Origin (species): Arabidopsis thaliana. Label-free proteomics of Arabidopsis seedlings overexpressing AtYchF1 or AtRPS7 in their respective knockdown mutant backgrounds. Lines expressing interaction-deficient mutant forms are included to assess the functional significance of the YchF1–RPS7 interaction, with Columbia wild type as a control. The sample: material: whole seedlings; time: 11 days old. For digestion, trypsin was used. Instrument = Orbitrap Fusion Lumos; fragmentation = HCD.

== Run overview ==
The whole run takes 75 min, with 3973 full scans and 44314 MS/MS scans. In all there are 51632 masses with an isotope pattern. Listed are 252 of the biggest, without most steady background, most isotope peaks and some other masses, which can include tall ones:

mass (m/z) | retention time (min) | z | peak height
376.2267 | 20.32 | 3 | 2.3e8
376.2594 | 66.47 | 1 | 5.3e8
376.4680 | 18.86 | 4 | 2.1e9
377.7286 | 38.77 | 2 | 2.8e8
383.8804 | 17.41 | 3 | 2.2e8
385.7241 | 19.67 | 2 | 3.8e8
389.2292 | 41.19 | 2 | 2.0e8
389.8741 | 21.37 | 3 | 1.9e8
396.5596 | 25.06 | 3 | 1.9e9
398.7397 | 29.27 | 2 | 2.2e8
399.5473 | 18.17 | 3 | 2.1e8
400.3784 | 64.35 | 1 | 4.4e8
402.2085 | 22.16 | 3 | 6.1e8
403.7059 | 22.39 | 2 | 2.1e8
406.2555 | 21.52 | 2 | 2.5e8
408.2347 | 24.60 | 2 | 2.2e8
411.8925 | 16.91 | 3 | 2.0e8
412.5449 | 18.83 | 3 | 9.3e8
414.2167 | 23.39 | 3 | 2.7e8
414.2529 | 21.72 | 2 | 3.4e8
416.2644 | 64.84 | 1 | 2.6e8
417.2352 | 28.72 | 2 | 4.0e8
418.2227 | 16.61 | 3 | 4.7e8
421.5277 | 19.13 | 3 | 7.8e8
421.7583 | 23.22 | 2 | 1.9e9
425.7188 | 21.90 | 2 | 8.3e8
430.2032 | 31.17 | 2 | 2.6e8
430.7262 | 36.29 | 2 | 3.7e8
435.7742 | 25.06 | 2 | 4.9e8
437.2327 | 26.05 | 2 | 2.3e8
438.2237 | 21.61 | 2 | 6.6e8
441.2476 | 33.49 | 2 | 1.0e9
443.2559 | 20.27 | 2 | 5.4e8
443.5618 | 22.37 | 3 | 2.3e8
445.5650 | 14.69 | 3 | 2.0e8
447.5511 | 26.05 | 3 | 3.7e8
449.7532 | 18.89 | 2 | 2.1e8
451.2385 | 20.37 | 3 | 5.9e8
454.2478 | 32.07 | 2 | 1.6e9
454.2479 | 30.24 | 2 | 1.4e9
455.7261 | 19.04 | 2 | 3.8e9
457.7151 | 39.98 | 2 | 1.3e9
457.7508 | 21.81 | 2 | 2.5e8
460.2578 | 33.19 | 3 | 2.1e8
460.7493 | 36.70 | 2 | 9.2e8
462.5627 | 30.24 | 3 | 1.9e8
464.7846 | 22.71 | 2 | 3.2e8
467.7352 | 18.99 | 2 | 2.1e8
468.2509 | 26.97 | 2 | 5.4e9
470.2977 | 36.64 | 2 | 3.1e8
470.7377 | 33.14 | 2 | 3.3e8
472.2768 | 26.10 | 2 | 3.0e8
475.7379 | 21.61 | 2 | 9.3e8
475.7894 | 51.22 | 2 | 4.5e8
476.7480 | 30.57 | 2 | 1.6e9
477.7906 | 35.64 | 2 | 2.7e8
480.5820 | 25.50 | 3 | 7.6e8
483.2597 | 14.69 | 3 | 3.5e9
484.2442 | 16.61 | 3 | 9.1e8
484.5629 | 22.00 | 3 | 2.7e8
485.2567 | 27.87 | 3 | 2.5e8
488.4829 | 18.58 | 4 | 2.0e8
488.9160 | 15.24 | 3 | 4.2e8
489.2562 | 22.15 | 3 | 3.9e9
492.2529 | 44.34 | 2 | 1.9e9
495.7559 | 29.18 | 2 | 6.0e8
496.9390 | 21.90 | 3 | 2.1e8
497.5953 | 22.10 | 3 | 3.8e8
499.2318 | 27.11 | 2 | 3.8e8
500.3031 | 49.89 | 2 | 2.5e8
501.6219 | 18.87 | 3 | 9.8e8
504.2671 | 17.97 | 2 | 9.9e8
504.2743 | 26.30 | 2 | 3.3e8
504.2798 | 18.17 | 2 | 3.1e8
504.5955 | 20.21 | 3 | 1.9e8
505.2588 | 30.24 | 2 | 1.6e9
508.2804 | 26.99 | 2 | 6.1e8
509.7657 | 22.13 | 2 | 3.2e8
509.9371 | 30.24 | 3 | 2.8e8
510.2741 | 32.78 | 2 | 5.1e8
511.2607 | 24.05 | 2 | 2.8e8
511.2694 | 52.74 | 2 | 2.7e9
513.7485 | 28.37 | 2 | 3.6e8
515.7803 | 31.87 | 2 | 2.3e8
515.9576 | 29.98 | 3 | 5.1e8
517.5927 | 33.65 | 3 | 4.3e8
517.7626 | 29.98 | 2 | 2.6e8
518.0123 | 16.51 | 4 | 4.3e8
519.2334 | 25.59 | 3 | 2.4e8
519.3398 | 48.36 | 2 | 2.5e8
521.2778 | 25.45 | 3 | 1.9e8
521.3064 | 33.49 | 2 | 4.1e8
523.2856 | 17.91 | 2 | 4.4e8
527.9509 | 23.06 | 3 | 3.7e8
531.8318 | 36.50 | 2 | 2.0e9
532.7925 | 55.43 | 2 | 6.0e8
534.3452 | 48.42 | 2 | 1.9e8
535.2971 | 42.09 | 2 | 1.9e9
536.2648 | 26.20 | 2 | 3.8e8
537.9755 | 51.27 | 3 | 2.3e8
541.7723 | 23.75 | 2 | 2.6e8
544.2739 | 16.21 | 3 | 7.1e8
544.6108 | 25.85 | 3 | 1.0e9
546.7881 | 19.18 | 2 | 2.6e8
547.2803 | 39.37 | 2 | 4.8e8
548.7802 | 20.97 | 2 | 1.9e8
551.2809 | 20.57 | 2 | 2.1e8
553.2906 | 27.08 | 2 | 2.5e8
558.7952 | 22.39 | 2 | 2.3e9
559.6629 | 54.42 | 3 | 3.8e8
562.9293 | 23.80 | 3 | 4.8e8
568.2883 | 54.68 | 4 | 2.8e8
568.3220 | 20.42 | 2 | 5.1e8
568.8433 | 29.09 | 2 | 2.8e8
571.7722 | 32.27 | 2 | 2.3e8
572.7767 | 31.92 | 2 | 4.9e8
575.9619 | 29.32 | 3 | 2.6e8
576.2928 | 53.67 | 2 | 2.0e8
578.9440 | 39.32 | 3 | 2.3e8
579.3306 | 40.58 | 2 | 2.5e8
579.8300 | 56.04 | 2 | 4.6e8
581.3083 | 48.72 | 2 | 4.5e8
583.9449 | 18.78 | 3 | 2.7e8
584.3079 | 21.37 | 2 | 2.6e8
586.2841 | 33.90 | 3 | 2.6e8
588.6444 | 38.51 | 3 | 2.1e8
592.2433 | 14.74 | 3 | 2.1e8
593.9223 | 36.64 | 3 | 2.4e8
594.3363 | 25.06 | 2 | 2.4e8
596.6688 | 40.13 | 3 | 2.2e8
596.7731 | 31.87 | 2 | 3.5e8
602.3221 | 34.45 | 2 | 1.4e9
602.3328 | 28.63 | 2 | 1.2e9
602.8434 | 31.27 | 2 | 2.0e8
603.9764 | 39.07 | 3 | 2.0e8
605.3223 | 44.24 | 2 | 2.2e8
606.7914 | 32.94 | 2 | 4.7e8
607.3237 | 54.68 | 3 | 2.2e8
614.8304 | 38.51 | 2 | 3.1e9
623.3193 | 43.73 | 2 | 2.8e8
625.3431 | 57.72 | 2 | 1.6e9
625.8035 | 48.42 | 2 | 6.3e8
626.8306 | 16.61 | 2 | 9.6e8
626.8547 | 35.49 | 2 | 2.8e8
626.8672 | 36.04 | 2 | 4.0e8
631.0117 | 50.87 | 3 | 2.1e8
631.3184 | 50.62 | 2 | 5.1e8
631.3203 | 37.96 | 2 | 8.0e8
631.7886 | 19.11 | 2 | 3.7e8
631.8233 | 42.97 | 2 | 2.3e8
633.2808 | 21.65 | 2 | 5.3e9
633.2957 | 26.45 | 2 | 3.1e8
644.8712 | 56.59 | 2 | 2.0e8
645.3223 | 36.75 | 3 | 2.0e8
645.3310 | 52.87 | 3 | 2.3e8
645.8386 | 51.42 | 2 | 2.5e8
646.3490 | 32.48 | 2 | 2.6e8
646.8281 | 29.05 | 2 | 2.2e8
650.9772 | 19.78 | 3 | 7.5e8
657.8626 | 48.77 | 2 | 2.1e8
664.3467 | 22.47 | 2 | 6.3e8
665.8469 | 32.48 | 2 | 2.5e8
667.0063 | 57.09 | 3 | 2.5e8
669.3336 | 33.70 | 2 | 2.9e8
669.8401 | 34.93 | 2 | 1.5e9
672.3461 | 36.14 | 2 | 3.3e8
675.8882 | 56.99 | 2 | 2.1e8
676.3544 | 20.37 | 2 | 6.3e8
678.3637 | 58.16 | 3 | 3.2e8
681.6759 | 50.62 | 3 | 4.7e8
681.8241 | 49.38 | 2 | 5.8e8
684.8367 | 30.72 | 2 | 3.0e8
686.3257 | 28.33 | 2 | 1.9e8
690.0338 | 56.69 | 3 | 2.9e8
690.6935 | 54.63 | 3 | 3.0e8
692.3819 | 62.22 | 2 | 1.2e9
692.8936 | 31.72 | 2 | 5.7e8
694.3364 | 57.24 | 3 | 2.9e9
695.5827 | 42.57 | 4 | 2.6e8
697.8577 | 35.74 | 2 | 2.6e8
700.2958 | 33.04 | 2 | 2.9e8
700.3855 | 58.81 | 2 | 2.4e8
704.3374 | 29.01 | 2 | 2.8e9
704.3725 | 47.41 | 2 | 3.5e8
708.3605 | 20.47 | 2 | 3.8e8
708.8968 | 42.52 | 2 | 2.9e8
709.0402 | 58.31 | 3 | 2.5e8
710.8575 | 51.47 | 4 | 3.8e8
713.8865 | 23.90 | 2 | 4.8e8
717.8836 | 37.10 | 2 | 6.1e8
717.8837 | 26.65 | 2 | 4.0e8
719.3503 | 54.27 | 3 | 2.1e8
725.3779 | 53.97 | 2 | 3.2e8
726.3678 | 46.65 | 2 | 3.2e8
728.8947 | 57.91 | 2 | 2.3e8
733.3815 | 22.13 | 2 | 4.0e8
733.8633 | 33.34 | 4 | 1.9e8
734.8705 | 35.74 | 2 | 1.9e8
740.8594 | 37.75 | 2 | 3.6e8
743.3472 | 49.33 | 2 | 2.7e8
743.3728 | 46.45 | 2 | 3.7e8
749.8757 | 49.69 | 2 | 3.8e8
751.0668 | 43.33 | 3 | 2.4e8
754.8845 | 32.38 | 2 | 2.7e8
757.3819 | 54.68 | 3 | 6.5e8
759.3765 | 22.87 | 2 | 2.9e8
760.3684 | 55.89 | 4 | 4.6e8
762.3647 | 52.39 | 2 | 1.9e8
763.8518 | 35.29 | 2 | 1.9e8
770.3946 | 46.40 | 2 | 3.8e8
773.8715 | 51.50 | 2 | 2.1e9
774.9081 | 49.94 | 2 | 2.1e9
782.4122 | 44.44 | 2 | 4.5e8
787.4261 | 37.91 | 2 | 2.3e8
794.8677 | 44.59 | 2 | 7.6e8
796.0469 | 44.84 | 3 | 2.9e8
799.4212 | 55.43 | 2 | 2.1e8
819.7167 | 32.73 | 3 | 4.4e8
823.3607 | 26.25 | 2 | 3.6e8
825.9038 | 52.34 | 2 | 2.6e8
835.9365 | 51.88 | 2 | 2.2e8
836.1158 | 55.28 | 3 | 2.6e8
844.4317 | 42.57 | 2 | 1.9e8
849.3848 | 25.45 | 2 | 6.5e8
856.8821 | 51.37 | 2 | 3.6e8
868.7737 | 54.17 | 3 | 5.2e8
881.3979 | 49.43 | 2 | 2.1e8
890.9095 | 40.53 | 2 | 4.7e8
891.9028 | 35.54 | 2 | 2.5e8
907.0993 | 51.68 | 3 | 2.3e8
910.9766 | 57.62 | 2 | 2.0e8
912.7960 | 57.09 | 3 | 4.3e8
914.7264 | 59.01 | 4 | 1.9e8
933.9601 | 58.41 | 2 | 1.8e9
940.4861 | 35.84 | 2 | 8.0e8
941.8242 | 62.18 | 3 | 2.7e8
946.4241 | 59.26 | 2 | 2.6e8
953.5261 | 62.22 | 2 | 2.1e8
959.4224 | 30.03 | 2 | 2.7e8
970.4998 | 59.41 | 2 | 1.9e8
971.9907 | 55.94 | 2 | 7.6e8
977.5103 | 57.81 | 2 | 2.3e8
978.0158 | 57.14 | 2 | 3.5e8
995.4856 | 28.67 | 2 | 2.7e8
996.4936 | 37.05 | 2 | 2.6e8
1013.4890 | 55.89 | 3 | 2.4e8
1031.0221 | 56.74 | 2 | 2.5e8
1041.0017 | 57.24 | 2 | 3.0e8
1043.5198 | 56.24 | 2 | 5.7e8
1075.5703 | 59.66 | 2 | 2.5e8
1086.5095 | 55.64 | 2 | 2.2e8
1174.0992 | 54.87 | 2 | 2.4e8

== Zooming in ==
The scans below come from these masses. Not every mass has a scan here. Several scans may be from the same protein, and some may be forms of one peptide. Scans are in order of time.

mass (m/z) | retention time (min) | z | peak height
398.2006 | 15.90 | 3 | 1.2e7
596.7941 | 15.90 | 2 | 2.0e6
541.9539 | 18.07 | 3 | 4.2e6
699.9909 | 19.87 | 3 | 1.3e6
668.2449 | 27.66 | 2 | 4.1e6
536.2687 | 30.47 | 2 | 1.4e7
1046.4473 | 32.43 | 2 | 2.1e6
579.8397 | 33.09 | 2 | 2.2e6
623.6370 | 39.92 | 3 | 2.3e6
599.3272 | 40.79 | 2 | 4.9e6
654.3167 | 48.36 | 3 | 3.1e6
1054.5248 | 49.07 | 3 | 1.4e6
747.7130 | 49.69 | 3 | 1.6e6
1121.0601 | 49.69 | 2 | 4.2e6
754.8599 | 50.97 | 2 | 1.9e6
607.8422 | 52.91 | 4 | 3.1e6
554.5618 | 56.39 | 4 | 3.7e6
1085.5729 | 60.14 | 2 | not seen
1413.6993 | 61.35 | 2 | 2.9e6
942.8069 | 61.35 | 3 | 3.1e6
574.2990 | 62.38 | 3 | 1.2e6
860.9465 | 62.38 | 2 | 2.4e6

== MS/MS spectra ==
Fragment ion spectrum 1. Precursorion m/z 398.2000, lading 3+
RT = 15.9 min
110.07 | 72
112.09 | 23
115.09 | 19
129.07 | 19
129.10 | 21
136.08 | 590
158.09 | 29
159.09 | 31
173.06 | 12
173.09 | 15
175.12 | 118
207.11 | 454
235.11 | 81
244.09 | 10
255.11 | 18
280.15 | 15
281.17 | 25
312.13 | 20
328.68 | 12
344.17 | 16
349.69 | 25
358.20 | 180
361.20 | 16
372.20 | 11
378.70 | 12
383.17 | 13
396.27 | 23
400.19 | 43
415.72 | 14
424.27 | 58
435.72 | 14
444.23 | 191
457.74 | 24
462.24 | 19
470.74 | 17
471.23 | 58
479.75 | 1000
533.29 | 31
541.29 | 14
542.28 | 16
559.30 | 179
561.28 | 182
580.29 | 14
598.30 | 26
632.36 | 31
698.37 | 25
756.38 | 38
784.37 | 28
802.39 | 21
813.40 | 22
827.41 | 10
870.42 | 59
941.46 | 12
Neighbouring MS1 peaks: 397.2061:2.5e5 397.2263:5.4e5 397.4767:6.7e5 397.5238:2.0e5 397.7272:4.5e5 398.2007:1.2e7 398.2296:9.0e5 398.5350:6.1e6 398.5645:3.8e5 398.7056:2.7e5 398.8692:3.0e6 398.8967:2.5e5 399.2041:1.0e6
Fragment assignments: imm. R-NH3 at 112.09, int AG at 129.07, imm. Y at 136.08, y1-NH3 at 158.09, imm. W at 159.09, int GD at 173.06, y1 at 175.12, a2 at 207.11, b2 at 235.11, int AGD at 244.09, y4++ at 280.15, y2-NH3 at 344.17, y5-NH3++ at 349.69, y5++ at 358.20, y2 at 361.20, int AGDR at 400.19, y6++ at 415.72, y7-NH3++ at 435.72, y7++ at 444.23, y8-H2O++ at 470.74, y8-NH3++ at 471.23, y8++ at 479.75, y4-H2O at 541.29, y4-NH3 at 542.28, y4 at 559.30, y9++ at 561.28, y5-NH3 at 698.37, y6-NH3 at 813.40, y7-NH3 at 870.42, y8-NH3 at 941.46
Best hit: AYAGDRPTWR (prob. 0.99)
Source protein: Thioredoxin-like protein Clot (At5g42850, Q9FMN4)

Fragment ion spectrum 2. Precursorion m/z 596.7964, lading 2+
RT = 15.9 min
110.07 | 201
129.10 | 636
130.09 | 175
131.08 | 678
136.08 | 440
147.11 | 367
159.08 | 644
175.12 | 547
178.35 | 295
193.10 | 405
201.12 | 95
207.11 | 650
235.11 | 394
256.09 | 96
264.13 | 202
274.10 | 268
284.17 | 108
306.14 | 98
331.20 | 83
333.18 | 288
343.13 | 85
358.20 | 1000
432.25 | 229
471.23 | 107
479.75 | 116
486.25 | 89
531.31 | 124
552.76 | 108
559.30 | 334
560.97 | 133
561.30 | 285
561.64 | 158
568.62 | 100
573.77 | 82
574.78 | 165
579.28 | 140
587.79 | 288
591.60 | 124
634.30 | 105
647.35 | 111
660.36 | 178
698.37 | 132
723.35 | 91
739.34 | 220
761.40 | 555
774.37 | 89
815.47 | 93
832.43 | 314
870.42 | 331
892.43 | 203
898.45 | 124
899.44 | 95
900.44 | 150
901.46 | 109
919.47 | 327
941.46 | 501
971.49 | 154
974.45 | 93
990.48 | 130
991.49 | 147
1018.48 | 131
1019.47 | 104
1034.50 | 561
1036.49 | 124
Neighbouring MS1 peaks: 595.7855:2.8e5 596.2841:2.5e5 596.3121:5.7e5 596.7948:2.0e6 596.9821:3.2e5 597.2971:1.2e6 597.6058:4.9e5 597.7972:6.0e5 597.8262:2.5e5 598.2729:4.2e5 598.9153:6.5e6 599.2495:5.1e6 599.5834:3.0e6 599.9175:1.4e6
The same neutral mass as scan 1, in a different charge state and at about the same time. Shared peaks include that scan's b2, y1, y4, y5++ and y8++.
Fragment assignments: imm. Y at 136.08, y1 at 175.12, a2 at 207.11, b2 at 235.11, b3 at 306.14, y5++ at 358.20, y8-NH3++ at 471.23, y8++ at 479.75, y9-NH3++ at 552.76, y4 at 559.30, parent-H2O++ at 587.79, b6 at 634.30, y5-NH3 at 698.37, y7-NH3 at 870.42, y8-NH3 at 941.46
Best hit: AYAGDRPTWR (prob. 0.98)
Source protein: Thioredoxin-like protein Clot (At5g42850, Q9FMN4)

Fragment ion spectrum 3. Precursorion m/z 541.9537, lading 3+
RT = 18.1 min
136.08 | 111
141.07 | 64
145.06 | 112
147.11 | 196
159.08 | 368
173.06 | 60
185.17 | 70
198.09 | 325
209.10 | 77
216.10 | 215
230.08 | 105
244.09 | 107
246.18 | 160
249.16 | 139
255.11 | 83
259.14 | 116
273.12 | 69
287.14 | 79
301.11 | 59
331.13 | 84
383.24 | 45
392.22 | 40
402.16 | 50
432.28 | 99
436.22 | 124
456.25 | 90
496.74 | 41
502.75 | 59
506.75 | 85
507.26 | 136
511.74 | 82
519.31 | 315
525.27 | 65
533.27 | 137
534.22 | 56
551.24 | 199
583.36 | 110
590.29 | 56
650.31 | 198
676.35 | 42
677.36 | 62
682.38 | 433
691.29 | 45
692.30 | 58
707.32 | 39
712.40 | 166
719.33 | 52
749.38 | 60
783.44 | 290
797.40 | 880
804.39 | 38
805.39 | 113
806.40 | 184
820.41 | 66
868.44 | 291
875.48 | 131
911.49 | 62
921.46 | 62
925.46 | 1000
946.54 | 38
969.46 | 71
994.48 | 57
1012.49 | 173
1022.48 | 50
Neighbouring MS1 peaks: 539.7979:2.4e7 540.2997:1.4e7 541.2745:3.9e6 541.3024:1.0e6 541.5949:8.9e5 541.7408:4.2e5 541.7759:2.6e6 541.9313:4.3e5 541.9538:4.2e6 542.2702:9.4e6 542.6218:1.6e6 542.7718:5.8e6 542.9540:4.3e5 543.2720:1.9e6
Fragment assignments: y4 at 436.22, b5 at 507.26, y5-NH3 at 534.22, y5 at 551.24, y6 at 650.31, y7 at 749.38, y8 at 820.41, b9 at 875.48, y9 at 921.46
Best hit: AVAHQPVTAVVDSSSR (prob. 0.90); or GEILKASGADYSSVVK (prob. 0.05)
Source protein: Probable cysteine protease RDL5 (RDL5, Q9SUS9)

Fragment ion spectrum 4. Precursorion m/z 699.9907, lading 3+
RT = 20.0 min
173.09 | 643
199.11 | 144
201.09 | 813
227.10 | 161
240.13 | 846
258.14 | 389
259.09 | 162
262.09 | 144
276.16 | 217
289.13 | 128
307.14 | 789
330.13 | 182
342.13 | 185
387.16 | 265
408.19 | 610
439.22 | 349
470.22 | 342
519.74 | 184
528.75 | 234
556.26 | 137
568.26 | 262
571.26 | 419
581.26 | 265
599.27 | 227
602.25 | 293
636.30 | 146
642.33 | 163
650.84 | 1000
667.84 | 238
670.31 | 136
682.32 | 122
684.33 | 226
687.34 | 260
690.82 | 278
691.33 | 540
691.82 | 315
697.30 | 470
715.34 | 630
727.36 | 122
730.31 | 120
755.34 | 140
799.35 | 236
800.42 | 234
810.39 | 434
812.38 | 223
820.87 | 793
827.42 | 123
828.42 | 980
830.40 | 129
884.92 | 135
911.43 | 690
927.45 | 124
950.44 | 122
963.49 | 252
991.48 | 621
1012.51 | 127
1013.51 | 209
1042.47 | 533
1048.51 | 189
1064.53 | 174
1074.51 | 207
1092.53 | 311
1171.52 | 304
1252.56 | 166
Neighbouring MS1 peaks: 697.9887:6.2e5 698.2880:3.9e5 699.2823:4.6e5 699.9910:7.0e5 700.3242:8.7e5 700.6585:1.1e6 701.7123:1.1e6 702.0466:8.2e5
Fragment assignments: a2 at 173.09, b2 at 201.09, y2-H2O at 258.14, y2 at 276.16, b3 at 330.13, int PED at 342.13, y3 at 439.22, int KPED at 470.22, b9-H2O++ at 519.74, b9++ at 528.75, y4 at 568.26, int PEDKE at 599.27, y5 at 697.30, int PEDKEM at 730.31, b7 at 799.35, y6 at 810.39, y13++ at 820.87, y14++ at 884.92, y7 at 911.43, b8 at 927.45, y8 at 1042.47, y9 at 1171.52
Best hit: AEEKPEDKEMTLEEYEK (prob. 0.99)
Source protein: RGG repeats nuclear RNA binding protein B (RGGB, O23593)

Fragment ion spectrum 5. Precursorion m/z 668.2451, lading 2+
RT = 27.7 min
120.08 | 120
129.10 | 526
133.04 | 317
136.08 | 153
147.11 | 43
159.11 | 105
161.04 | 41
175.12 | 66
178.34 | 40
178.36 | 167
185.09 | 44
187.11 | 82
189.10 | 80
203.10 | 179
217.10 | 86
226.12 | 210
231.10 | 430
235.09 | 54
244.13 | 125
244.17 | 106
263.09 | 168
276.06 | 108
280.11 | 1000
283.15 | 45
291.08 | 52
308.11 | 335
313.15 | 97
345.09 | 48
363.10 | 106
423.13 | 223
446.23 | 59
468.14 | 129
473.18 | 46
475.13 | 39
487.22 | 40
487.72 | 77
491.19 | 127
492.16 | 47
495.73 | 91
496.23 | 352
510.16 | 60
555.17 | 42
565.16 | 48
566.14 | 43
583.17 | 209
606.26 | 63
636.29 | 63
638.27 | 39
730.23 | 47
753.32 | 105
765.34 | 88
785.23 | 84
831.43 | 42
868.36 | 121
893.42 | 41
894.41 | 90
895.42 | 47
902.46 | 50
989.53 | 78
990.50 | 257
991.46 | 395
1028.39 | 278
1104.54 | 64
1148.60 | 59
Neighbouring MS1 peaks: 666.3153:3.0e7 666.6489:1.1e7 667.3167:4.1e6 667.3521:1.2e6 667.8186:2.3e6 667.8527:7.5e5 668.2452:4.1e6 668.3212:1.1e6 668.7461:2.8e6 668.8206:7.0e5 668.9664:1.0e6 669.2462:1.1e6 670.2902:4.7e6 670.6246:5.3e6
Fragment assignments: imm. F at 120.08, a1 at 133.04, y2 at 244.17, a2 at 280.11, b2 at 308.11, int C(+57.02)SD-H2O at 345.09, int C(+57.02)SD at 363.10, int FC(+57.02)D at 423.13, y4 at 446.23, b3 at 468.14, int C(+57.02)SDK at 491.19, int DFC(+57.02)S at 510.16, a4 at 555.17, b4-H2O at 565.16, b4 at 583.17, y5 at 606.26, b5 at 730.23, y6 at 753.32, y7 at 868.36, y8 at 1028.39
Best hit: C(+57.02)FC(+57.02)DFC(+57.02)SDKP (prob. 0.99)
Source protein: Defensin-like protein 194 (ATTI3, O22867)

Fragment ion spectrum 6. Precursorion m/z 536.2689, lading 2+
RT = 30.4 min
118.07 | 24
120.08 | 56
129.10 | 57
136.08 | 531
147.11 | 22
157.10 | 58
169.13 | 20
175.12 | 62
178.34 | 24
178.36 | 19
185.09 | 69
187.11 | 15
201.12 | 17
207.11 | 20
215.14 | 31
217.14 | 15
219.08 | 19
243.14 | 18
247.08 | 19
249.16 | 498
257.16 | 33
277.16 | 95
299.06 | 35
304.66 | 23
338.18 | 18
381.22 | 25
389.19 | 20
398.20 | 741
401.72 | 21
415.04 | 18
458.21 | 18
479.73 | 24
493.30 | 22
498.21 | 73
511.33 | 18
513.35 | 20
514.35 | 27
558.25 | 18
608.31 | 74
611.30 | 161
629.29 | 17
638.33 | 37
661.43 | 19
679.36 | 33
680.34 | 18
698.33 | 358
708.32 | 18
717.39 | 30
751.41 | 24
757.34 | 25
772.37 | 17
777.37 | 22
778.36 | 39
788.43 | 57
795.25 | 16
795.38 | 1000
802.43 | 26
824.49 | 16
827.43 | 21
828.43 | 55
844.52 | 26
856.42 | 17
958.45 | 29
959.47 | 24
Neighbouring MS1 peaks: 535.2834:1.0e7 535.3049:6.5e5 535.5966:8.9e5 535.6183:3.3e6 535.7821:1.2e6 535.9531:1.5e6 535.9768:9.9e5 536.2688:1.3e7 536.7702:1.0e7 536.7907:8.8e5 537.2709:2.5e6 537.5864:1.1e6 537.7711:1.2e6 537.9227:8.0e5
Fragment assignments: imm. Y at 136.08, int PS-CO at 157.10, y1 at 175.12, int PS at 185.09, int SL at 201.12, a2 at 249.16, b2 at 277.16, y2 at 338.18, y6-H2O++ at 389.19, y6++ at 398.20, int PSLC(+57.02) at 458.21, y7++ at 479.73, y3 at 498.21, y4 at 611.30, y5 at 698.33, y6-H2O at 777.37, y6-NH3 at 778.36, y6 at 795.38, y7 at 958.45
Best hit: IYPSLC(+57.02)YR (prob. 0.99)
Source protein: Defensin-like protein 194 (ATTI3, O22867)

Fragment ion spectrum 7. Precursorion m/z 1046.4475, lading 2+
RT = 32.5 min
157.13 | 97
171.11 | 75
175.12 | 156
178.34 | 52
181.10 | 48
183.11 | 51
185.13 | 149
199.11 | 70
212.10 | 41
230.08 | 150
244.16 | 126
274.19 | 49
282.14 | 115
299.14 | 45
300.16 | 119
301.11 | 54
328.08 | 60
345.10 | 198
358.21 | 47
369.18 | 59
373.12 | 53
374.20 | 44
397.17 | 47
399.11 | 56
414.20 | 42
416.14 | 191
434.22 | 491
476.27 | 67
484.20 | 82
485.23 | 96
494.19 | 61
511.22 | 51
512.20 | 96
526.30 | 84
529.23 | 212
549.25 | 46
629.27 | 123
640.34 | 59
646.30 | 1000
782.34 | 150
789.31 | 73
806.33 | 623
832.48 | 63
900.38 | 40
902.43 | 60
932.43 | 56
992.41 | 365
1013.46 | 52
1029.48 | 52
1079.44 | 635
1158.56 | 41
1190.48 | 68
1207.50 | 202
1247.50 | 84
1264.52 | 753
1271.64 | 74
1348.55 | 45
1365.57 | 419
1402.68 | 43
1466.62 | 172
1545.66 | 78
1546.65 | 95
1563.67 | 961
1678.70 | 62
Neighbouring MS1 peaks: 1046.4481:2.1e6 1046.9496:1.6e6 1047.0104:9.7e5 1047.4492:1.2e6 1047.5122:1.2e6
Fragment assignments: a2 at 157.13, int PT-CO at 171.11, y1 at 175.12, int PT-H2O at 181.10, b2 at 185.13, int PT at 199.11, int DN at 230.08, y2 at 274.19, b3-H2O at 282.14, b3 at 300.16, int ADN at 301.11, int DND at 345.10, int C(+57.02)PD at 373.12, b4-NH3 at 397.17, b4 at 414.20, int ADND at 416.14, y3 at 434.22, int PTTGQ at 485.23, b5-H2O at 511.22, b5-NH3 at 512.20, b5 at 529.23, y4 at 549.25, y5-NH3 at 629.27, y5 at 646.30, y13++ at 782.34, y6-NH3 at 789.31, y6 at 806.33, y7 at 992.41, b10 at 1013.46, y8 at 1079.44, y9-NH3 at 1190.48, y9 at 1207.50, y10-NH3 at 1247.50, y10 at 1264.52, y11-NH3 at 1348.55, y11 at 1365.57, y12 at 1466.62, y13-H2O at 1545.66, y13-NH3 at 1546.65, y13 at 1563.67, y14 at 1678.70
Best hit: LADNDPTTGQSWC(+57.02)PDC(+57.02)VR (prob. 0.99)
Source protein: Thioredoxin-like protein Clot (At5g42850, Q9FMN4)

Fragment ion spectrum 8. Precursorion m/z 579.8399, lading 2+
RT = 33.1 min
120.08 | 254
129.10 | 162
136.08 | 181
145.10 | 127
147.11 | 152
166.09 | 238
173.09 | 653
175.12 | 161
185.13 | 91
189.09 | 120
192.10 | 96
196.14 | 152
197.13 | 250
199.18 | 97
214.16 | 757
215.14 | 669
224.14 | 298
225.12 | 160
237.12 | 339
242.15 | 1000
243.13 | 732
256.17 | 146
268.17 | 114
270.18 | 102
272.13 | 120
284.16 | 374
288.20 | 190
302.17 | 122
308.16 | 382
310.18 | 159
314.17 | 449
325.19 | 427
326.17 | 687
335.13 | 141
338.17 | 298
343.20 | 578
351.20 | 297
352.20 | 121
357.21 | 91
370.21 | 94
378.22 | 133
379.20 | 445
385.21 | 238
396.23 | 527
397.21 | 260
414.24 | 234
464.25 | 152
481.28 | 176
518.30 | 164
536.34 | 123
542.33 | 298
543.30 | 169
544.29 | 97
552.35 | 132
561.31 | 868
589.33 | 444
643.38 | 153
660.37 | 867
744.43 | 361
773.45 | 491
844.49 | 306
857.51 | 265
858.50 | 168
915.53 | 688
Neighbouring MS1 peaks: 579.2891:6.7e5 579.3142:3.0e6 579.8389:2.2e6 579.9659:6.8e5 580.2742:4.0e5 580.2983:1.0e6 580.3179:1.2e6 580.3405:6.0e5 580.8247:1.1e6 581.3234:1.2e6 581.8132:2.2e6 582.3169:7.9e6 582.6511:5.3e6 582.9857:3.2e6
Fragment assignments: y1-H2O at 129.10, y1 at 147.11, b2 at 189.09, b3-H2O at 284.16, b3 at 302.17, y5 at 542.33, y6 at 643.38, y7 at 744.43, y8 at 857.51
Best hit: STLLTTPINAK (prob. 0.85)
Source protein: hypothetical protein (AT9943_LOCUS6803, A0A7G2EAA9) (or a close relative)
Likely interfering peptide: LEAALAATEIR (2+), giving y1 at 175.12, b2 at 243.13, y2 at 288.20, b3 at 314.17, b4 at 385.21, y4 at 518.30, y5 at 589.33, y6 at 660.37, y7 at 773.45, y8 at 844.49, y9 at 915.53

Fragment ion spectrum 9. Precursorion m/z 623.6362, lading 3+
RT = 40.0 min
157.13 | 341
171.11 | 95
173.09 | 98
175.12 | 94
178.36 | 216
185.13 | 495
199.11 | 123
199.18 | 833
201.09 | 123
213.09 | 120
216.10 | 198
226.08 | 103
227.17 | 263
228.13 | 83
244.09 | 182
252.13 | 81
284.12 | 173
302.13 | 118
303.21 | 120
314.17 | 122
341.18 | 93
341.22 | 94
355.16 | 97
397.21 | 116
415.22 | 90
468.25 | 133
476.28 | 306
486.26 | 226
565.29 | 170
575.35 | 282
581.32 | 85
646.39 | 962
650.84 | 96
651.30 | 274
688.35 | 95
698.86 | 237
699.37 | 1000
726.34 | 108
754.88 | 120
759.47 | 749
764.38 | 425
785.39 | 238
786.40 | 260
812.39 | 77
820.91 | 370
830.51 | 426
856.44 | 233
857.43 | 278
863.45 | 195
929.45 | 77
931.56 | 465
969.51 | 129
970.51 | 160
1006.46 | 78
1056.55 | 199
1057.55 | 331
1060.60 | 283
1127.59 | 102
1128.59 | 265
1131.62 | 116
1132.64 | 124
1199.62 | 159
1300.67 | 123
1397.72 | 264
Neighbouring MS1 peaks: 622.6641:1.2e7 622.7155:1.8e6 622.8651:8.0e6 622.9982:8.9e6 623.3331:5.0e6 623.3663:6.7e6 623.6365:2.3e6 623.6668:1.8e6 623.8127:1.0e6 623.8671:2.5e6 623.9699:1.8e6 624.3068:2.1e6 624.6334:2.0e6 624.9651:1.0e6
Fragment assignments: b4-H2O at 468.25, b4 at 486.26, y5 at 651.30, b6 at 688.35, y6 at 764.38, y7 at 863.45, b9 at 1006.46
Best hit: KIDETTASC(+57.02)VIC(+57.02)C(+57.02)LAK (prob. 0.90)
Source protein: DNA damage-repair/toleration protein DRT102 (DRT102, Q05212)
Likely interfering peptide: LAETAIAVTLSR (2+), giving y1 at 175.12, b2 at 185.13, b3 at 314.17, y4 at 476.28, y5 at 575.35, y6 at 646.39, y7 at 759.47, y8 at 830.51, y9 at 931.56, y10 at 1060.60

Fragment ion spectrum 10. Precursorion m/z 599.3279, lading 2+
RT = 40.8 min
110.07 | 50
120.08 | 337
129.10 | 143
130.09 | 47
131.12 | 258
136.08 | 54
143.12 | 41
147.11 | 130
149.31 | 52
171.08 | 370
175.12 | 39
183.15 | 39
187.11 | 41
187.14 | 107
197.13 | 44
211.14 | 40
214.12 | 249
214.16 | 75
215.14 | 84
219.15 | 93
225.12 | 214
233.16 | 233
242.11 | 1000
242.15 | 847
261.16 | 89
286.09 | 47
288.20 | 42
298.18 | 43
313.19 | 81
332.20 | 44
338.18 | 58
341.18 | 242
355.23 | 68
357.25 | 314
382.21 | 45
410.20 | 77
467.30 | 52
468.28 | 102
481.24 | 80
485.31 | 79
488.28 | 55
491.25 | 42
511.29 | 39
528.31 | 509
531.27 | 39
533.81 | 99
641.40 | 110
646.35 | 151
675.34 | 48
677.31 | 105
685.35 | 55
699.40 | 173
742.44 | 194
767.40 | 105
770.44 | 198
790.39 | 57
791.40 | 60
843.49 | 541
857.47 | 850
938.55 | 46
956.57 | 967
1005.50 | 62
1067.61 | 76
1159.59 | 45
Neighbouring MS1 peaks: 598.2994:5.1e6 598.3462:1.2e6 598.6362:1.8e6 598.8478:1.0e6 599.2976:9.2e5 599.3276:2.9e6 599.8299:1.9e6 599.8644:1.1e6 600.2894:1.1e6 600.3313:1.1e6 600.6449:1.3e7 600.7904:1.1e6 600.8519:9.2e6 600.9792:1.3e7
Fragment assignments: y1-H2O at 129.10, y1-NH3 at 130.09, y1 at 147.11, b2 at 171.08, a3 at 214.12, b3 at 242.11, a4 at 313.19, b4 at 341.18, y3 at 357.25, b5-H2O at 410.20, y4-H2O at 467.30, y4-NH3 at 468.28, b6-H2O at 481.24, y4 at 485.31, y6 at 699.40, y7 at 770.44, y8 at 857.47
Best hit: (+42.01)-AGAVSAVDQPLK (prob. 0.99)
Source protein: DNA damage-repair/toleration protein DRT102 (DRT102, Q05212)
Likely interfering peptide: LQITTLPNGLK (2+), giving b2 at 242.15, b3 at 355.23, y5 at 528.31, y6 at 641.40, y7 at 742.44, y8 at 843.49

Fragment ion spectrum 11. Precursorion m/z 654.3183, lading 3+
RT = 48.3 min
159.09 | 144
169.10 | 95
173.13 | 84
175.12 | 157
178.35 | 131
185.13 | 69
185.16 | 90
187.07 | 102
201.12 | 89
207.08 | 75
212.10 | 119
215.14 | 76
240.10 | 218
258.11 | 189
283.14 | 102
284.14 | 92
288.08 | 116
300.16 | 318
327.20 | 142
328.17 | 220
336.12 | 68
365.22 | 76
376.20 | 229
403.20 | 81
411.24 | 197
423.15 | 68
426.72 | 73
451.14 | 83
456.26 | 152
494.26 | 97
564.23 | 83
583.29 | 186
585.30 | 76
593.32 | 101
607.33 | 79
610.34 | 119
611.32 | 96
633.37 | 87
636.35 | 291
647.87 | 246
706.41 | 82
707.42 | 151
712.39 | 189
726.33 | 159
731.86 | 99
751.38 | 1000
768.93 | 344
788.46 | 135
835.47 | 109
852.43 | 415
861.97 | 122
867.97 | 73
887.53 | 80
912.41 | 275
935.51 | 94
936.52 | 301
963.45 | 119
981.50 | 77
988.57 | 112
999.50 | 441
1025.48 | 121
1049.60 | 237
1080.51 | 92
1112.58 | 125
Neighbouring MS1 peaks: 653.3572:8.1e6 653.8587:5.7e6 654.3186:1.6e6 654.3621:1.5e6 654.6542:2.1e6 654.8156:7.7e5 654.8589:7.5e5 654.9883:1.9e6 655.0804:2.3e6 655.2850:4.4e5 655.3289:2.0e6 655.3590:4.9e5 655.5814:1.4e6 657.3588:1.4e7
Fragment assignments: y1 at 175.12, b2 at 187.07, int DGD at 288.08, b3 at 300.16, int GDY at 336.12, y7++ at 376.20, y3 at 411.24, y8++ at 426.72, int DGDY at 451.14, y5 at 583.29, y7 at 751.38, y8 at 852.43, y9 at 999.50, y10 at 1112.58
Best hit: ADLVDGDYLFTPAGDVHR (prob. 0.99)
Source protein: DNA damage-repair/toleration protein DRT102 (DRT102, Q05212)

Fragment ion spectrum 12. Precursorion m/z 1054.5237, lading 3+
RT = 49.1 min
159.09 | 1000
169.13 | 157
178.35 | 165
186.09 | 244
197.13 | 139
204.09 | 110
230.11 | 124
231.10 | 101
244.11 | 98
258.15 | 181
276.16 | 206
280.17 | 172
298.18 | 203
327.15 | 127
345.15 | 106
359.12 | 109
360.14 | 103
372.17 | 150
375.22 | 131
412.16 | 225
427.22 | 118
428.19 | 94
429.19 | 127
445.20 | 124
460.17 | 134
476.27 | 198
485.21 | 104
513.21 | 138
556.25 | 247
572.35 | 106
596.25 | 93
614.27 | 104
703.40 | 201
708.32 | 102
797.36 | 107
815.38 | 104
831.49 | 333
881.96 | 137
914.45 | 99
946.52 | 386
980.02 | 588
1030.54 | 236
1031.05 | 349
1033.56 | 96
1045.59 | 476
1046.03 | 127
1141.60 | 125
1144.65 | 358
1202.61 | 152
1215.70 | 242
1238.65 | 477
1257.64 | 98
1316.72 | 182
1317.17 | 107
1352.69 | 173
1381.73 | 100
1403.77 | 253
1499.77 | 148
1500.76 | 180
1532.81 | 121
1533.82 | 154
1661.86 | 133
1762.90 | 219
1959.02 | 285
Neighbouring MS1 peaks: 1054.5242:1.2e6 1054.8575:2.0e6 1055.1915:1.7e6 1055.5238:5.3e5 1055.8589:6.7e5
Fragment assignments: imm. W at 159.09, int PV-CO at 169.13, b2 at 186.09, int PV at 197.13, int TQ at 230.11, int TE at 231.10, int WG at 244.11, y2-H2O at 258.15, y2 at 276.16, int TPV-H2O at 280.17, int TPV at 298.18, int QDD at 359.12, int TEE at 360.14, b3 at 372.17, y3 at 375.22, b4-NH3 at 412.16, int DITP at 427.22, b4 at 429.19, int DDIT at 445.20, int TQDD at 460.17, y4 at 476.27, b5-NH3 at 513.21, y6 at 703.40, y7 at 831.49, y16++ at 881.96, y8 at 946.52, y18++ at 980.02, y19++ at 1030.54, y19++ isotope at 1031.05, y9 at 1045.59, y10 at 1144.65, y11 at 1215.70, y23-NH3++ at 1257.64, y13 at 1403.77, y14 at 1532.81, y14 isotope at 1533.82, y15 at 1661.86, y16 at 1762.90, y18 at 1959.02
Best hit: ANWGTTQDDITPVTEESTAVVDKNLTVEK (prob. 0.99)
Source protein: RGG repeats nuclear RNA binding protein B (RGGB, O23593)

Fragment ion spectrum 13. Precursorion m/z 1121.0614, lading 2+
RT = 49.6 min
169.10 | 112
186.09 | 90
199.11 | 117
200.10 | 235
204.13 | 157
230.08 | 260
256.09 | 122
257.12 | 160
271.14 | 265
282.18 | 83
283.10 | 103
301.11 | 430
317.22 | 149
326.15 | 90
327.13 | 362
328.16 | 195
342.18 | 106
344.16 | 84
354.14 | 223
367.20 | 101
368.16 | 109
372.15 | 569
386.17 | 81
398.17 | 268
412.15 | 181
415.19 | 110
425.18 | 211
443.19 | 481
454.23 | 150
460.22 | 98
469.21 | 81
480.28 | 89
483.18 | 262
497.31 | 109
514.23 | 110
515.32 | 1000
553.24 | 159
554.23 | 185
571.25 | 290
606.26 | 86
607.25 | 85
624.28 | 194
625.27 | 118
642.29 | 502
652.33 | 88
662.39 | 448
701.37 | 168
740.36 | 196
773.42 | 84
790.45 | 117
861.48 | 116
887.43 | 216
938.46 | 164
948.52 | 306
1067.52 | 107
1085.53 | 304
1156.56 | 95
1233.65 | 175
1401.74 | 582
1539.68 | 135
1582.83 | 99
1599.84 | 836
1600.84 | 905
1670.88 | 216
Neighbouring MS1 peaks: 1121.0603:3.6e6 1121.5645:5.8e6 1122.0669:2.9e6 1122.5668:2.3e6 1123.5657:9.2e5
Fragment assignments: int AP at 169.10, int GGA at 186.09, int PT at 199.11, int AQ at 200.10, y2 at 204.13, b3 at 230.08, int GGAA at 257.12, int AAQ at 271.14, int PAI at 282.18, b4-H2O at 283.10, b4 at 301.11, y3 at 317.22, int AAAQ at 342.18, a5 at 344.16, b5-H2O at 354.14, int APTP at 367.20, b5 at 372.15, a6 at 415.19, b6-H2O at 425.18, b6 at 443.19, int PAIGD at 454.23, int PTPAI at 480.28, y5-H2O at 497.31, y5 at 515.32, b7-H2O at 553.24, b7-NH3 at 554.23, b7 at 571.25, b8-H2O at 624.28, b8 at 642.29, y6 at 662.39, y14++ at 701.37, y7-NH3 at 773.42, y7 at 790.45, y8 at 861.48, y9 at 948.52, y12 at 1233.65, y14 at 1401.74, y16 at 1599.84, y16 isotope at 1600.84, y17 at 1670.88
Best hit: DGGAAAQAPTPAIGDSAQFPTLGK (prob. 0.99)
Source protein: RGG repeats nuclear RNA binding protein B (RGGB, O23593)

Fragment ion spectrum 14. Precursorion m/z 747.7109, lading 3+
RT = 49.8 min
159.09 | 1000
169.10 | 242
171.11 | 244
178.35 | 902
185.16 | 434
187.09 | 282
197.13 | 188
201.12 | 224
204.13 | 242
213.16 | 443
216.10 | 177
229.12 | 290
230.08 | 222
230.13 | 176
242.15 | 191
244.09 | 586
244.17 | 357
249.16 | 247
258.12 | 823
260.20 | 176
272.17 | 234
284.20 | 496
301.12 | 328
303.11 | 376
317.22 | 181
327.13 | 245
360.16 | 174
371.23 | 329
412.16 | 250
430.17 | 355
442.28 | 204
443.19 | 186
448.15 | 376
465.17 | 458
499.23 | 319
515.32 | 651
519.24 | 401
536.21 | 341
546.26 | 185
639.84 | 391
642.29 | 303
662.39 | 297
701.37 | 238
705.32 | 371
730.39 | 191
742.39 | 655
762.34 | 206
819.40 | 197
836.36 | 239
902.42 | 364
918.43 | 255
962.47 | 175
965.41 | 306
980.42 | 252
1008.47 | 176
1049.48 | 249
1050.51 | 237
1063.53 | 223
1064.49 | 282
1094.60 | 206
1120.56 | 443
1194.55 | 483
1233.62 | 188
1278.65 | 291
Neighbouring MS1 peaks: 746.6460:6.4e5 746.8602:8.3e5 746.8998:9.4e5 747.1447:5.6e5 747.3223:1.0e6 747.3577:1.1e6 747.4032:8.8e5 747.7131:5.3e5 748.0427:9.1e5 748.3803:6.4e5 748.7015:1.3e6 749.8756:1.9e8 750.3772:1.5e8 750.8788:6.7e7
Same neutral mass as scan 13, at another charge and at about the same time. The peaks in common include that scan's b4, b6, b8, y2, y3, y5, y6 and y14++.
Fragment assignments: y4-NH3++ at 201.12, y2 at 204.13, b3 at 230.08, y5-H2O++ at 249.16, b4 at 301.12, y3 at 317.22, b6 at 443.19, y5 at 515.32, b8 at 642.29, y6 at 662.39, y14++ at 701.37, b12 at 1008.47, y10 at 1063.53, y11 at 1120.56
Best hit: DGGAAAQAPTPAIGDSAQFPTLGK (prob. 0.99)
Source protein: RGG repeats nuclear RNA binding protein B (RGGB, O23593)

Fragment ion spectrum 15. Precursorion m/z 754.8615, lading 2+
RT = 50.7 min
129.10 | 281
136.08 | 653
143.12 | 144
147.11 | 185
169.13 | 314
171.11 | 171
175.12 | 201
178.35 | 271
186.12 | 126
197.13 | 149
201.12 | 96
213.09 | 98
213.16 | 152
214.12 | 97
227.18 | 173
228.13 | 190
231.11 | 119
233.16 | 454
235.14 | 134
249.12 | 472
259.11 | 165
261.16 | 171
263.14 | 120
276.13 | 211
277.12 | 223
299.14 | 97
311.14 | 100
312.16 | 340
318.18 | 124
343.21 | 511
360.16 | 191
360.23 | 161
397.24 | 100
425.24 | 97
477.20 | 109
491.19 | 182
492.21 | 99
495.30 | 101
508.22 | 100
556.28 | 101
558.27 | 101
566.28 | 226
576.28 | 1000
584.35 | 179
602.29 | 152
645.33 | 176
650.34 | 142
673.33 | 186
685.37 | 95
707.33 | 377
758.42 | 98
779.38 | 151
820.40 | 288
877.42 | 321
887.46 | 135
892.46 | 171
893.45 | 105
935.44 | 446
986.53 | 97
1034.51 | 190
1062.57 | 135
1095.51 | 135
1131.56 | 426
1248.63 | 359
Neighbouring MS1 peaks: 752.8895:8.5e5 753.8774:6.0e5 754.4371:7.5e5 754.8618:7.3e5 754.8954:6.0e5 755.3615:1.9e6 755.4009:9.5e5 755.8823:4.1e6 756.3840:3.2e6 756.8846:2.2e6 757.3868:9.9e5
Fragment assignments: y1-H2O at 129.10, y1 at 147.11, a2 at 249.12, b2-H2O at 259.11, b2 at 277.12, int PGGS at 299.14, int PVD at 312.16, b3-H2O at 360.16, int PVDI at 425.24, b5-H2O at 556.28, y6-H2O at 558.27, y11++ at 566.28, y6 at 576.28, y7 at 707.33, y8 at 820.40, y9 at 935.44, y10 at 1034.51, y11 at 1131.56
Best hit: EFTPVDIMPGGSMK (prob. 0.99)
Source protein: DNA damage-repair/toleration protein DRT102 (DRT102, Q05212)

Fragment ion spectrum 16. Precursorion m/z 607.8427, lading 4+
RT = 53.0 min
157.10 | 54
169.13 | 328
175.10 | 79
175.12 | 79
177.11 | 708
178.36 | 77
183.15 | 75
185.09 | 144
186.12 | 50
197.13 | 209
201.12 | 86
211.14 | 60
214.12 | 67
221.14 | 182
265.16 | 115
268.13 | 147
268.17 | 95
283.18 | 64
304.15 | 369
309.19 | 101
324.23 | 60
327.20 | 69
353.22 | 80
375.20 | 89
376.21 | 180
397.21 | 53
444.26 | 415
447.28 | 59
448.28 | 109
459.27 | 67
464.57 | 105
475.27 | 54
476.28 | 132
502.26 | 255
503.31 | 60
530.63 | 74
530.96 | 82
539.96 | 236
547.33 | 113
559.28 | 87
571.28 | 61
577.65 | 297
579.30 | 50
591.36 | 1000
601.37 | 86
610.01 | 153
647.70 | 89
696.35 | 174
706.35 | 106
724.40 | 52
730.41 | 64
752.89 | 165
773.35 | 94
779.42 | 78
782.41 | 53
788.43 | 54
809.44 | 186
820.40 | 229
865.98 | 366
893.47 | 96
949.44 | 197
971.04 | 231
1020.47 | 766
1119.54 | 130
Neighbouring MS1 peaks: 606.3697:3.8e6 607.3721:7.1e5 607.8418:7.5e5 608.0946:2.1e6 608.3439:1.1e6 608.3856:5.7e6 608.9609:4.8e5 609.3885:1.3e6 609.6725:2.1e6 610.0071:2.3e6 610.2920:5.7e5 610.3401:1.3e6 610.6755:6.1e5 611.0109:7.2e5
Fragment assignments: y3 at 304.15, int ILP at 324.23, b12+++ at 464.57, b13+++ at 502.26, b14+++ at 539.96, b5 at 571.28, b15+++ at 577.65, b10++ at 579.30, b16+++ at 610.01, b17+++ at 647.70, b12++ at 696.35, b13++ at 752.89, b14++ at 809.44, b15++ at 865.98, b17++ at 971.04
Best hit: GRLEDHQAHLPHLILPLLAPST (prob. 0.90)
Source protein: Thioredoxin-like protein Clot (At5g42850, Q9FMN4)

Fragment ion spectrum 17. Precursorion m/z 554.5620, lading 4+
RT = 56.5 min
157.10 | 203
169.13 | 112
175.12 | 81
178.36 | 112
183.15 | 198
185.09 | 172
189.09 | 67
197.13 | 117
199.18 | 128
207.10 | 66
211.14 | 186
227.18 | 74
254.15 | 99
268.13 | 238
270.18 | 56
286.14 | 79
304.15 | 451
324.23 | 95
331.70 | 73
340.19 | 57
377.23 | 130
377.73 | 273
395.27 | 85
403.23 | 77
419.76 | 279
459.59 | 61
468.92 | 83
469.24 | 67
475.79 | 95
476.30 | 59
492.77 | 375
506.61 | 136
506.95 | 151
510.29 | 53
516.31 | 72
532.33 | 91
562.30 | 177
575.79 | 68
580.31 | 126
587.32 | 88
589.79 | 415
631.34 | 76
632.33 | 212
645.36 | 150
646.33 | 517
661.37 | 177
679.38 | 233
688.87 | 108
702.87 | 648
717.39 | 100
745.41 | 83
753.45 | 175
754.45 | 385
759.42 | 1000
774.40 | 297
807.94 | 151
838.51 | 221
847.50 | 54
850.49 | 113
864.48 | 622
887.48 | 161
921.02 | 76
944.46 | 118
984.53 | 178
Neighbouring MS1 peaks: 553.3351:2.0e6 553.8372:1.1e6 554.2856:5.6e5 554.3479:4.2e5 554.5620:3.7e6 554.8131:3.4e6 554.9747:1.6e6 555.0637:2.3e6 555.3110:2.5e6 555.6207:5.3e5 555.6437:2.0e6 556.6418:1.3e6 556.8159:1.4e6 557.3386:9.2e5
Compared with scan 16, the neutral mass is about 213.12 Da lighter. The peaks in common include scan 16's y3. Moved by the same mass, divided by the ion's charge: that scan's b12++ to 589.79 (b10++ here), b13++ to 646.33 (b11++ here), b14++ to 702.87 (b12++ here), b14+++ to 468.92 (b12+++ here), b15++ to 759.42 (b13++ here).
Fragment assignments: y2-H2O at 189.09, y2 at 207.10, y3-H2O at 286.14, y3 at 304.15, int ILP at 324.23, int PLLA at 395.27, b12+++ at 468.92, b13+++ at 506.61, b13+++ isotope at 506.95, b10++ at 589.79, b11++ at 646.33, b12++ at 702.87, b13++ at 759.42, b14++ at 807.94, b15++ at 864.48, b16++ at 921.02, b8 at 944.46
Best hit: LEDHQAHLPHLILPLLAPST (prob. 0.99)
Source protein: Thioredoxin-like protein Clot (At5g42850, Q9FMN4)
Likely interfering peptide: HVELTVPLEELIDR (3+), giving y1 at 175.12, y3 at 403.23, y4 at 516.31, b5 at 580.31, y5 at 645.36, b6 at 679.38, y6 at 774.40, y7 at 887.48, y8 at 984.53

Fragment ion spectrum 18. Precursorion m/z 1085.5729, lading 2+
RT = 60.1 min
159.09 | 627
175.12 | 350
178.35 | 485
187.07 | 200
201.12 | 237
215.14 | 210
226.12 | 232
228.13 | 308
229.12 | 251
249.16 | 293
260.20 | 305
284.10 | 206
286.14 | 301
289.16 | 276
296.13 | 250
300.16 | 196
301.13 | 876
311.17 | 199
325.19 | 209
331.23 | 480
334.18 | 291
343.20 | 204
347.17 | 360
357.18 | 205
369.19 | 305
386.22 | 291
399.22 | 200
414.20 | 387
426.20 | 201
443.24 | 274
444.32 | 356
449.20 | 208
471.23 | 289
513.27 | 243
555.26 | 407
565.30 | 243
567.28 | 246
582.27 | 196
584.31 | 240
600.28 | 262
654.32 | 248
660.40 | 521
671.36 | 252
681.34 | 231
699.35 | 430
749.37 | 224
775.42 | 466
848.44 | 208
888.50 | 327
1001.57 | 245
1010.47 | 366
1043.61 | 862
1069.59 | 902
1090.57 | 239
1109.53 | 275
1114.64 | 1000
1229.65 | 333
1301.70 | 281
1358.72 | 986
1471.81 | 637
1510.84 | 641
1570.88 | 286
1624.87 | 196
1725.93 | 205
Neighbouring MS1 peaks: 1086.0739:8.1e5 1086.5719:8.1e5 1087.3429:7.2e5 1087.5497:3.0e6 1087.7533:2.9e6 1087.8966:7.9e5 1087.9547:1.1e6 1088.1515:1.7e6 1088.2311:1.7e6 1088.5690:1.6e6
Fragment assignments: imm. W at 159.09, int GGL at 228.13, y2 at 260.20, int GEV at 286.14, int LGE at 300.16, b3 at 301.13, y3 at 331.23, int NEL at 357.18, int LGEV at 399.22, y4 at 444.32, b5 at 471.23, b6-H2O at 582.27, b6 at 600.28, y6 at 660.40, y13-NH3++ at 671.36, b7-H2O at 681.34, b7 at 699.35, y7 at 775.42, y8 at 888.50, y12 at 1301.70, y13 at 1358.72, y14 at 1471.81, y15 at 1570.88
Best hit: WGGLGEVLGGNELIDSEIAIK (prob. 0.99)
Source protein: Transmembrane 9 superfamily member 1 (TMN1, Q940G0)

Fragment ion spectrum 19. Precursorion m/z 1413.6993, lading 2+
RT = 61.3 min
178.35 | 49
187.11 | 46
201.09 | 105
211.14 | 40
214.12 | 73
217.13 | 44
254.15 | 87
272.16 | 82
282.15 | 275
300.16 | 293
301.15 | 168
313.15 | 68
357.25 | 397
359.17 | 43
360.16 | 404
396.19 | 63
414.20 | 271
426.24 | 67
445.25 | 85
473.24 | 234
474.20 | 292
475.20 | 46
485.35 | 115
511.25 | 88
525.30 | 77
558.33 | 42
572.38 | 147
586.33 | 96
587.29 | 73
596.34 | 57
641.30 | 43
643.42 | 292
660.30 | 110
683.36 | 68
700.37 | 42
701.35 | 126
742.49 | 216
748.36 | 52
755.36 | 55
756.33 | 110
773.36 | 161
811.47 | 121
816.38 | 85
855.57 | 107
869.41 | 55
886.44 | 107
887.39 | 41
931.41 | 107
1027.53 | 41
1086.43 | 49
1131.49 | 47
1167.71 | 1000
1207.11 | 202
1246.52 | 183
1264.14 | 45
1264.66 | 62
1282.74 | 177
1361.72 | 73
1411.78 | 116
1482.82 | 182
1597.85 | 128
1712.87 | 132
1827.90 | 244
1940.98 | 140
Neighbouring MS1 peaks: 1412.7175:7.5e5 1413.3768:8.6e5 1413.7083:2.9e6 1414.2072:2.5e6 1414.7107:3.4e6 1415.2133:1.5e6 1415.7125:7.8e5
Fragment assignments: int SV at 187.11, b2 at 201.09, int PL at 211.14, int VN at 214.12, a3 at 272.16, b3-H2O at 282.15, b3 at 300.16, int SVN at 301.15, int PSQ at 313.15, y3 at 357.25, int NPF at 359.17, int PFD at 360.16, b4-H2O at 396.19, b4 at 414.20, int PSQI at 426.24, int PFDL at 473.24, int NPFD at 474.20, y4 at 485.35, b5 at 511.25, int PSQIV at 525.30, y5 at 572.38, int PFDLL at 586.33, int PSQIVA at 596.34, b6-NH3 at 641.30, y6 at 643.42, int PFDLLD at 701.35, y7 at 742.49, b7-NH3 at 756.33, y8 at 855.57, b8-NH3 at 869.41, b8 at 886.44, y19++ at 1027.53, y11 at 1167.71, y22++ at 1207.11, y23++ at 1264.14, y12 at 1282.74, y13 at 1411.78, y14 at 1482.82, y15 at 1597.85, y16 at 1712.87, y17 at 1827.90, y18 at 1940.98
Best hit: (+42.01)-ASVNPFDLLDDDAEDPSQIVASKPLK (prob. 0.90)
Source protein: RGG repeats nuclear RNA binding protein B (RGGB, O23593)

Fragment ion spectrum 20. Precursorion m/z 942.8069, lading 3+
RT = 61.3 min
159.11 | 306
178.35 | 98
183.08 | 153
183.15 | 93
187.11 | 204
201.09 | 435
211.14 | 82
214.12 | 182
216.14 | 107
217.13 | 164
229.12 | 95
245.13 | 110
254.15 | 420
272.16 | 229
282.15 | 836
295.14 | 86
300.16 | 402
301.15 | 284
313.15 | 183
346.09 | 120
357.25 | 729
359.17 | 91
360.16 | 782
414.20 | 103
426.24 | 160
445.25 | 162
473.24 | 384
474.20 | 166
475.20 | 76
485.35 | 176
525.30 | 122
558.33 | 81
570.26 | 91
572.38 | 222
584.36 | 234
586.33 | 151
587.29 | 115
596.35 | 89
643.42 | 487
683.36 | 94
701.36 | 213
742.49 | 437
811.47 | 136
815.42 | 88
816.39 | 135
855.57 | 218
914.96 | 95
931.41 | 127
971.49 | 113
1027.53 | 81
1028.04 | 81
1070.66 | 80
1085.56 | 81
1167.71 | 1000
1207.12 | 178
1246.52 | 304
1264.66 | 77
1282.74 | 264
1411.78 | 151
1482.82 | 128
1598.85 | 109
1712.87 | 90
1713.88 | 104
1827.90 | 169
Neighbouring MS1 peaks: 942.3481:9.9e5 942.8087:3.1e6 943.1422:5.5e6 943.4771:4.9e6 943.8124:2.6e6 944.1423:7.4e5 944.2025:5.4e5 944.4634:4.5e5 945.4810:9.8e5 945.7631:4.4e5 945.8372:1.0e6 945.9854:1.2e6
The same neutral mass as scan 19, in a different charge state and at about the same time. The peaks in common include that scan's y8, y11, y12, y13, y14, y16, y17 and y22++.
Fragment assignments: int SV-CO at 159.11, b2-H2O at 183.08, int PL-CO at 183.15, int SV at 187.11, b2 at 201.09, int PL at 211.14, int VN at 214.12, int SK at 216.14, int PF-CO at 217.13, int DL at 229.12, int PF at 245.13, a3 at 272.16, b3-H2O at 282.15, int PSQ-H2O at 295.14, b3 at 300.16, int SVN at 301.15, int PSQ at 313.15, int DDD at 346.09, y3 at 357.25, int NPF at 359.17, int PFD at 360.16, b4 at 414.20, int PSQI at 426.24, int PFDL at 473.24, int NPFD at 474.20, y4 at 485.35, int PSQIV at 525.30, y5 at 572.38, y11++ at 584.36, int PFDLL at 586.33, int PSQIVA at 596.35, y6 at 643.42, int PFDLLD at 701.36, y7 at 742.49, y8 at 855.57, y10 at 1070.66, y11 at 1167.71, y22++ at 1207.12, y12 at 1282.74, y13 at 1411.78, y14 at 1482.82, y16 at 1712.87, y16 isotope at 1713.88, y17 at 1827.90
Best hit: (+42.01)-ASVNPFDLLDDDAEDPSQIVASKPLK (prob. 0.99)
Source protein: RGG repeats nuclear RNA binding protein B (RGGB, O23593)

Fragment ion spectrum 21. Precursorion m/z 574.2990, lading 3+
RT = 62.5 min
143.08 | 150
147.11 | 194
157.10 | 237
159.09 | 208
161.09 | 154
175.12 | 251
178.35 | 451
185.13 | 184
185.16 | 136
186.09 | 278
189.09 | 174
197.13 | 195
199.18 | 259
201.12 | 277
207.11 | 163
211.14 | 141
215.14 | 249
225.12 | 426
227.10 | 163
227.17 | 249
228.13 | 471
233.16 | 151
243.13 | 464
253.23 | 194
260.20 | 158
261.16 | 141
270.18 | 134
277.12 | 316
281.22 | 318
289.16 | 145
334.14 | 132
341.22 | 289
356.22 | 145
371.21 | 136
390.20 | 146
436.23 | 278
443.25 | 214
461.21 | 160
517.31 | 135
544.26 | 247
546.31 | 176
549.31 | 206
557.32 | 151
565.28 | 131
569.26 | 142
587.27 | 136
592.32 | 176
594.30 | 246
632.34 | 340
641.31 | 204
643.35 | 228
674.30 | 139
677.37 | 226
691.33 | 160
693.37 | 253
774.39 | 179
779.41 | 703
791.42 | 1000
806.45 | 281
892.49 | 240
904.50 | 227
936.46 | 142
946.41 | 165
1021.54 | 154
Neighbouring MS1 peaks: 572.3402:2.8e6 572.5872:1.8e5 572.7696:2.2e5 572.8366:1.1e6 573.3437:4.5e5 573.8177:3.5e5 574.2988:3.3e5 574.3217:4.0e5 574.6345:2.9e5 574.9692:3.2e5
Fragment assignments: y1 at 147.11, imm. W at 159.09, a2 at 161.09, b2 at 189.09, y2 at 260.20, y6++ at 390.20, y4 at 517.31, b6-H2O at 569.26, b6 at 587.27, y5 at 632.34, y6 at 779.41, y7 at 892.49, y8 at 1021.54
Best hit: TSPETALEIFDAWIK (prob. 0.99)
Source protein: DNA damage-repair/toleration protein DRT102 (DRT102, Q05212)

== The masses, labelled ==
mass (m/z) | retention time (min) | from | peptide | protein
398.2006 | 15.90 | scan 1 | AYAGDRPTWR | At5g42850
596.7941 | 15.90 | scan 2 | AYAGDRPTWR | At5g42850
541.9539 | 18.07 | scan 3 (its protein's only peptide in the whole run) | AVAHQPVTAVVDSSSR | RDL5 (rests on one peptide)
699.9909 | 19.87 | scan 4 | AEEKPEDKEMTLEEYEK | RGGB
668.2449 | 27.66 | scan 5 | C(+57.02)FC(+57.02)DFC(+57.02)SDKP | ATTI3
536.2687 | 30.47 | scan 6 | IYPSLC(+57.02)YR | ATTI3
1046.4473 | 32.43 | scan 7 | LADNDPTTGQSWC(+57.02)PDC(+57.02)VR | At5g42850
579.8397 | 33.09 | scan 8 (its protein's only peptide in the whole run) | STLLTTPINAK | hypothetical protein (A0A7G2EAA9) (or a close relative) (rests on one peptide)
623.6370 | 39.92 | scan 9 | KIDETTASC(+57.02)VIC(+57.02)C(+57.02)LAK | DRT102
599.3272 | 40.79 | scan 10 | (+42.01)-AGAVSAVDQPLK | DRT102
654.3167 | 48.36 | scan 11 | ADLVDGDYLFTPAGDVHR | DRT102
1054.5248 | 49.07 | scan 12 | ANWGTTQDDITPVTEESTAVVDKNLTVEK | RGGB
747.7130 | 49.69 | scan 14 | DGGAAAQAPTPAIGDSAQFPTLGK | RGGB
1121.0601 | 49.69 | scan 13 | DGGAAAQAPTPAIGDSAQFPTLGK | RGGB
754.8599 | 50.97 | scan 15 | EFTPVDIMPGGSMK | DRT102
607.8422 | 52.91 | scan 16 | GRLEDHQAHLPHLILPLLAPST | At5g42850
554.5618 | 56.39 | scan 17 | LEDHQAHLPHLILPLLAPST | At5g42850
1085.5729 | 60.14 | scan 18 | WGGLGEVLGGNELIDSEIAIK | TMN1
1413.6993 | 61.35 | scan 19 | (+42.01)-ASVNPFDLLDDDAEDPSQIVASKPLK | RGGB
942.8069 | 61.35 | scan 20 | (+42.01)-ASVNPFDLLDDDAEDPSQIVASKPLK | RGGB
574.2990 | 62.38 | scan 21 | TSPETALEIFDAWIK | DRT102
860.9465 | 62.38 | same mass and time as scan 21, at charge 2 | TSPETALEIFDAWIK | DRT102

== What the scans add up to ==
- Scans 1, 2, 7, 16 and 17: 4 peptides of Thioredoxin-like protein Clot (At5g42850, Q9FMN4). These scans cover residues 36-53, 74-83 and 113-134 of its 134 residues.
- Scans 4, 12, 13, 14, 19 and 20: 4 peptides of RGG repeats nuclear RNA binding protein B (RGGB, O23593). These scans cover residues 2-27, 160-188, 207-223 and 337-360 of its 360 residues.
- Scans 5 and 6: 2 peptides of Defensin-like protein 194 (ATTI3, O22867). These scans cover residues 48-55 and 73-82 of its 83 residues.
- Scans 9, 10, 11, 15 and 21: 5 peptides of DNA damage-repair/toleration protein DRT102 (DRT102, Q05212). These scans cover residues 2-13, 119-133, 178-193, 196-209 and 257-274 of its 310 residues.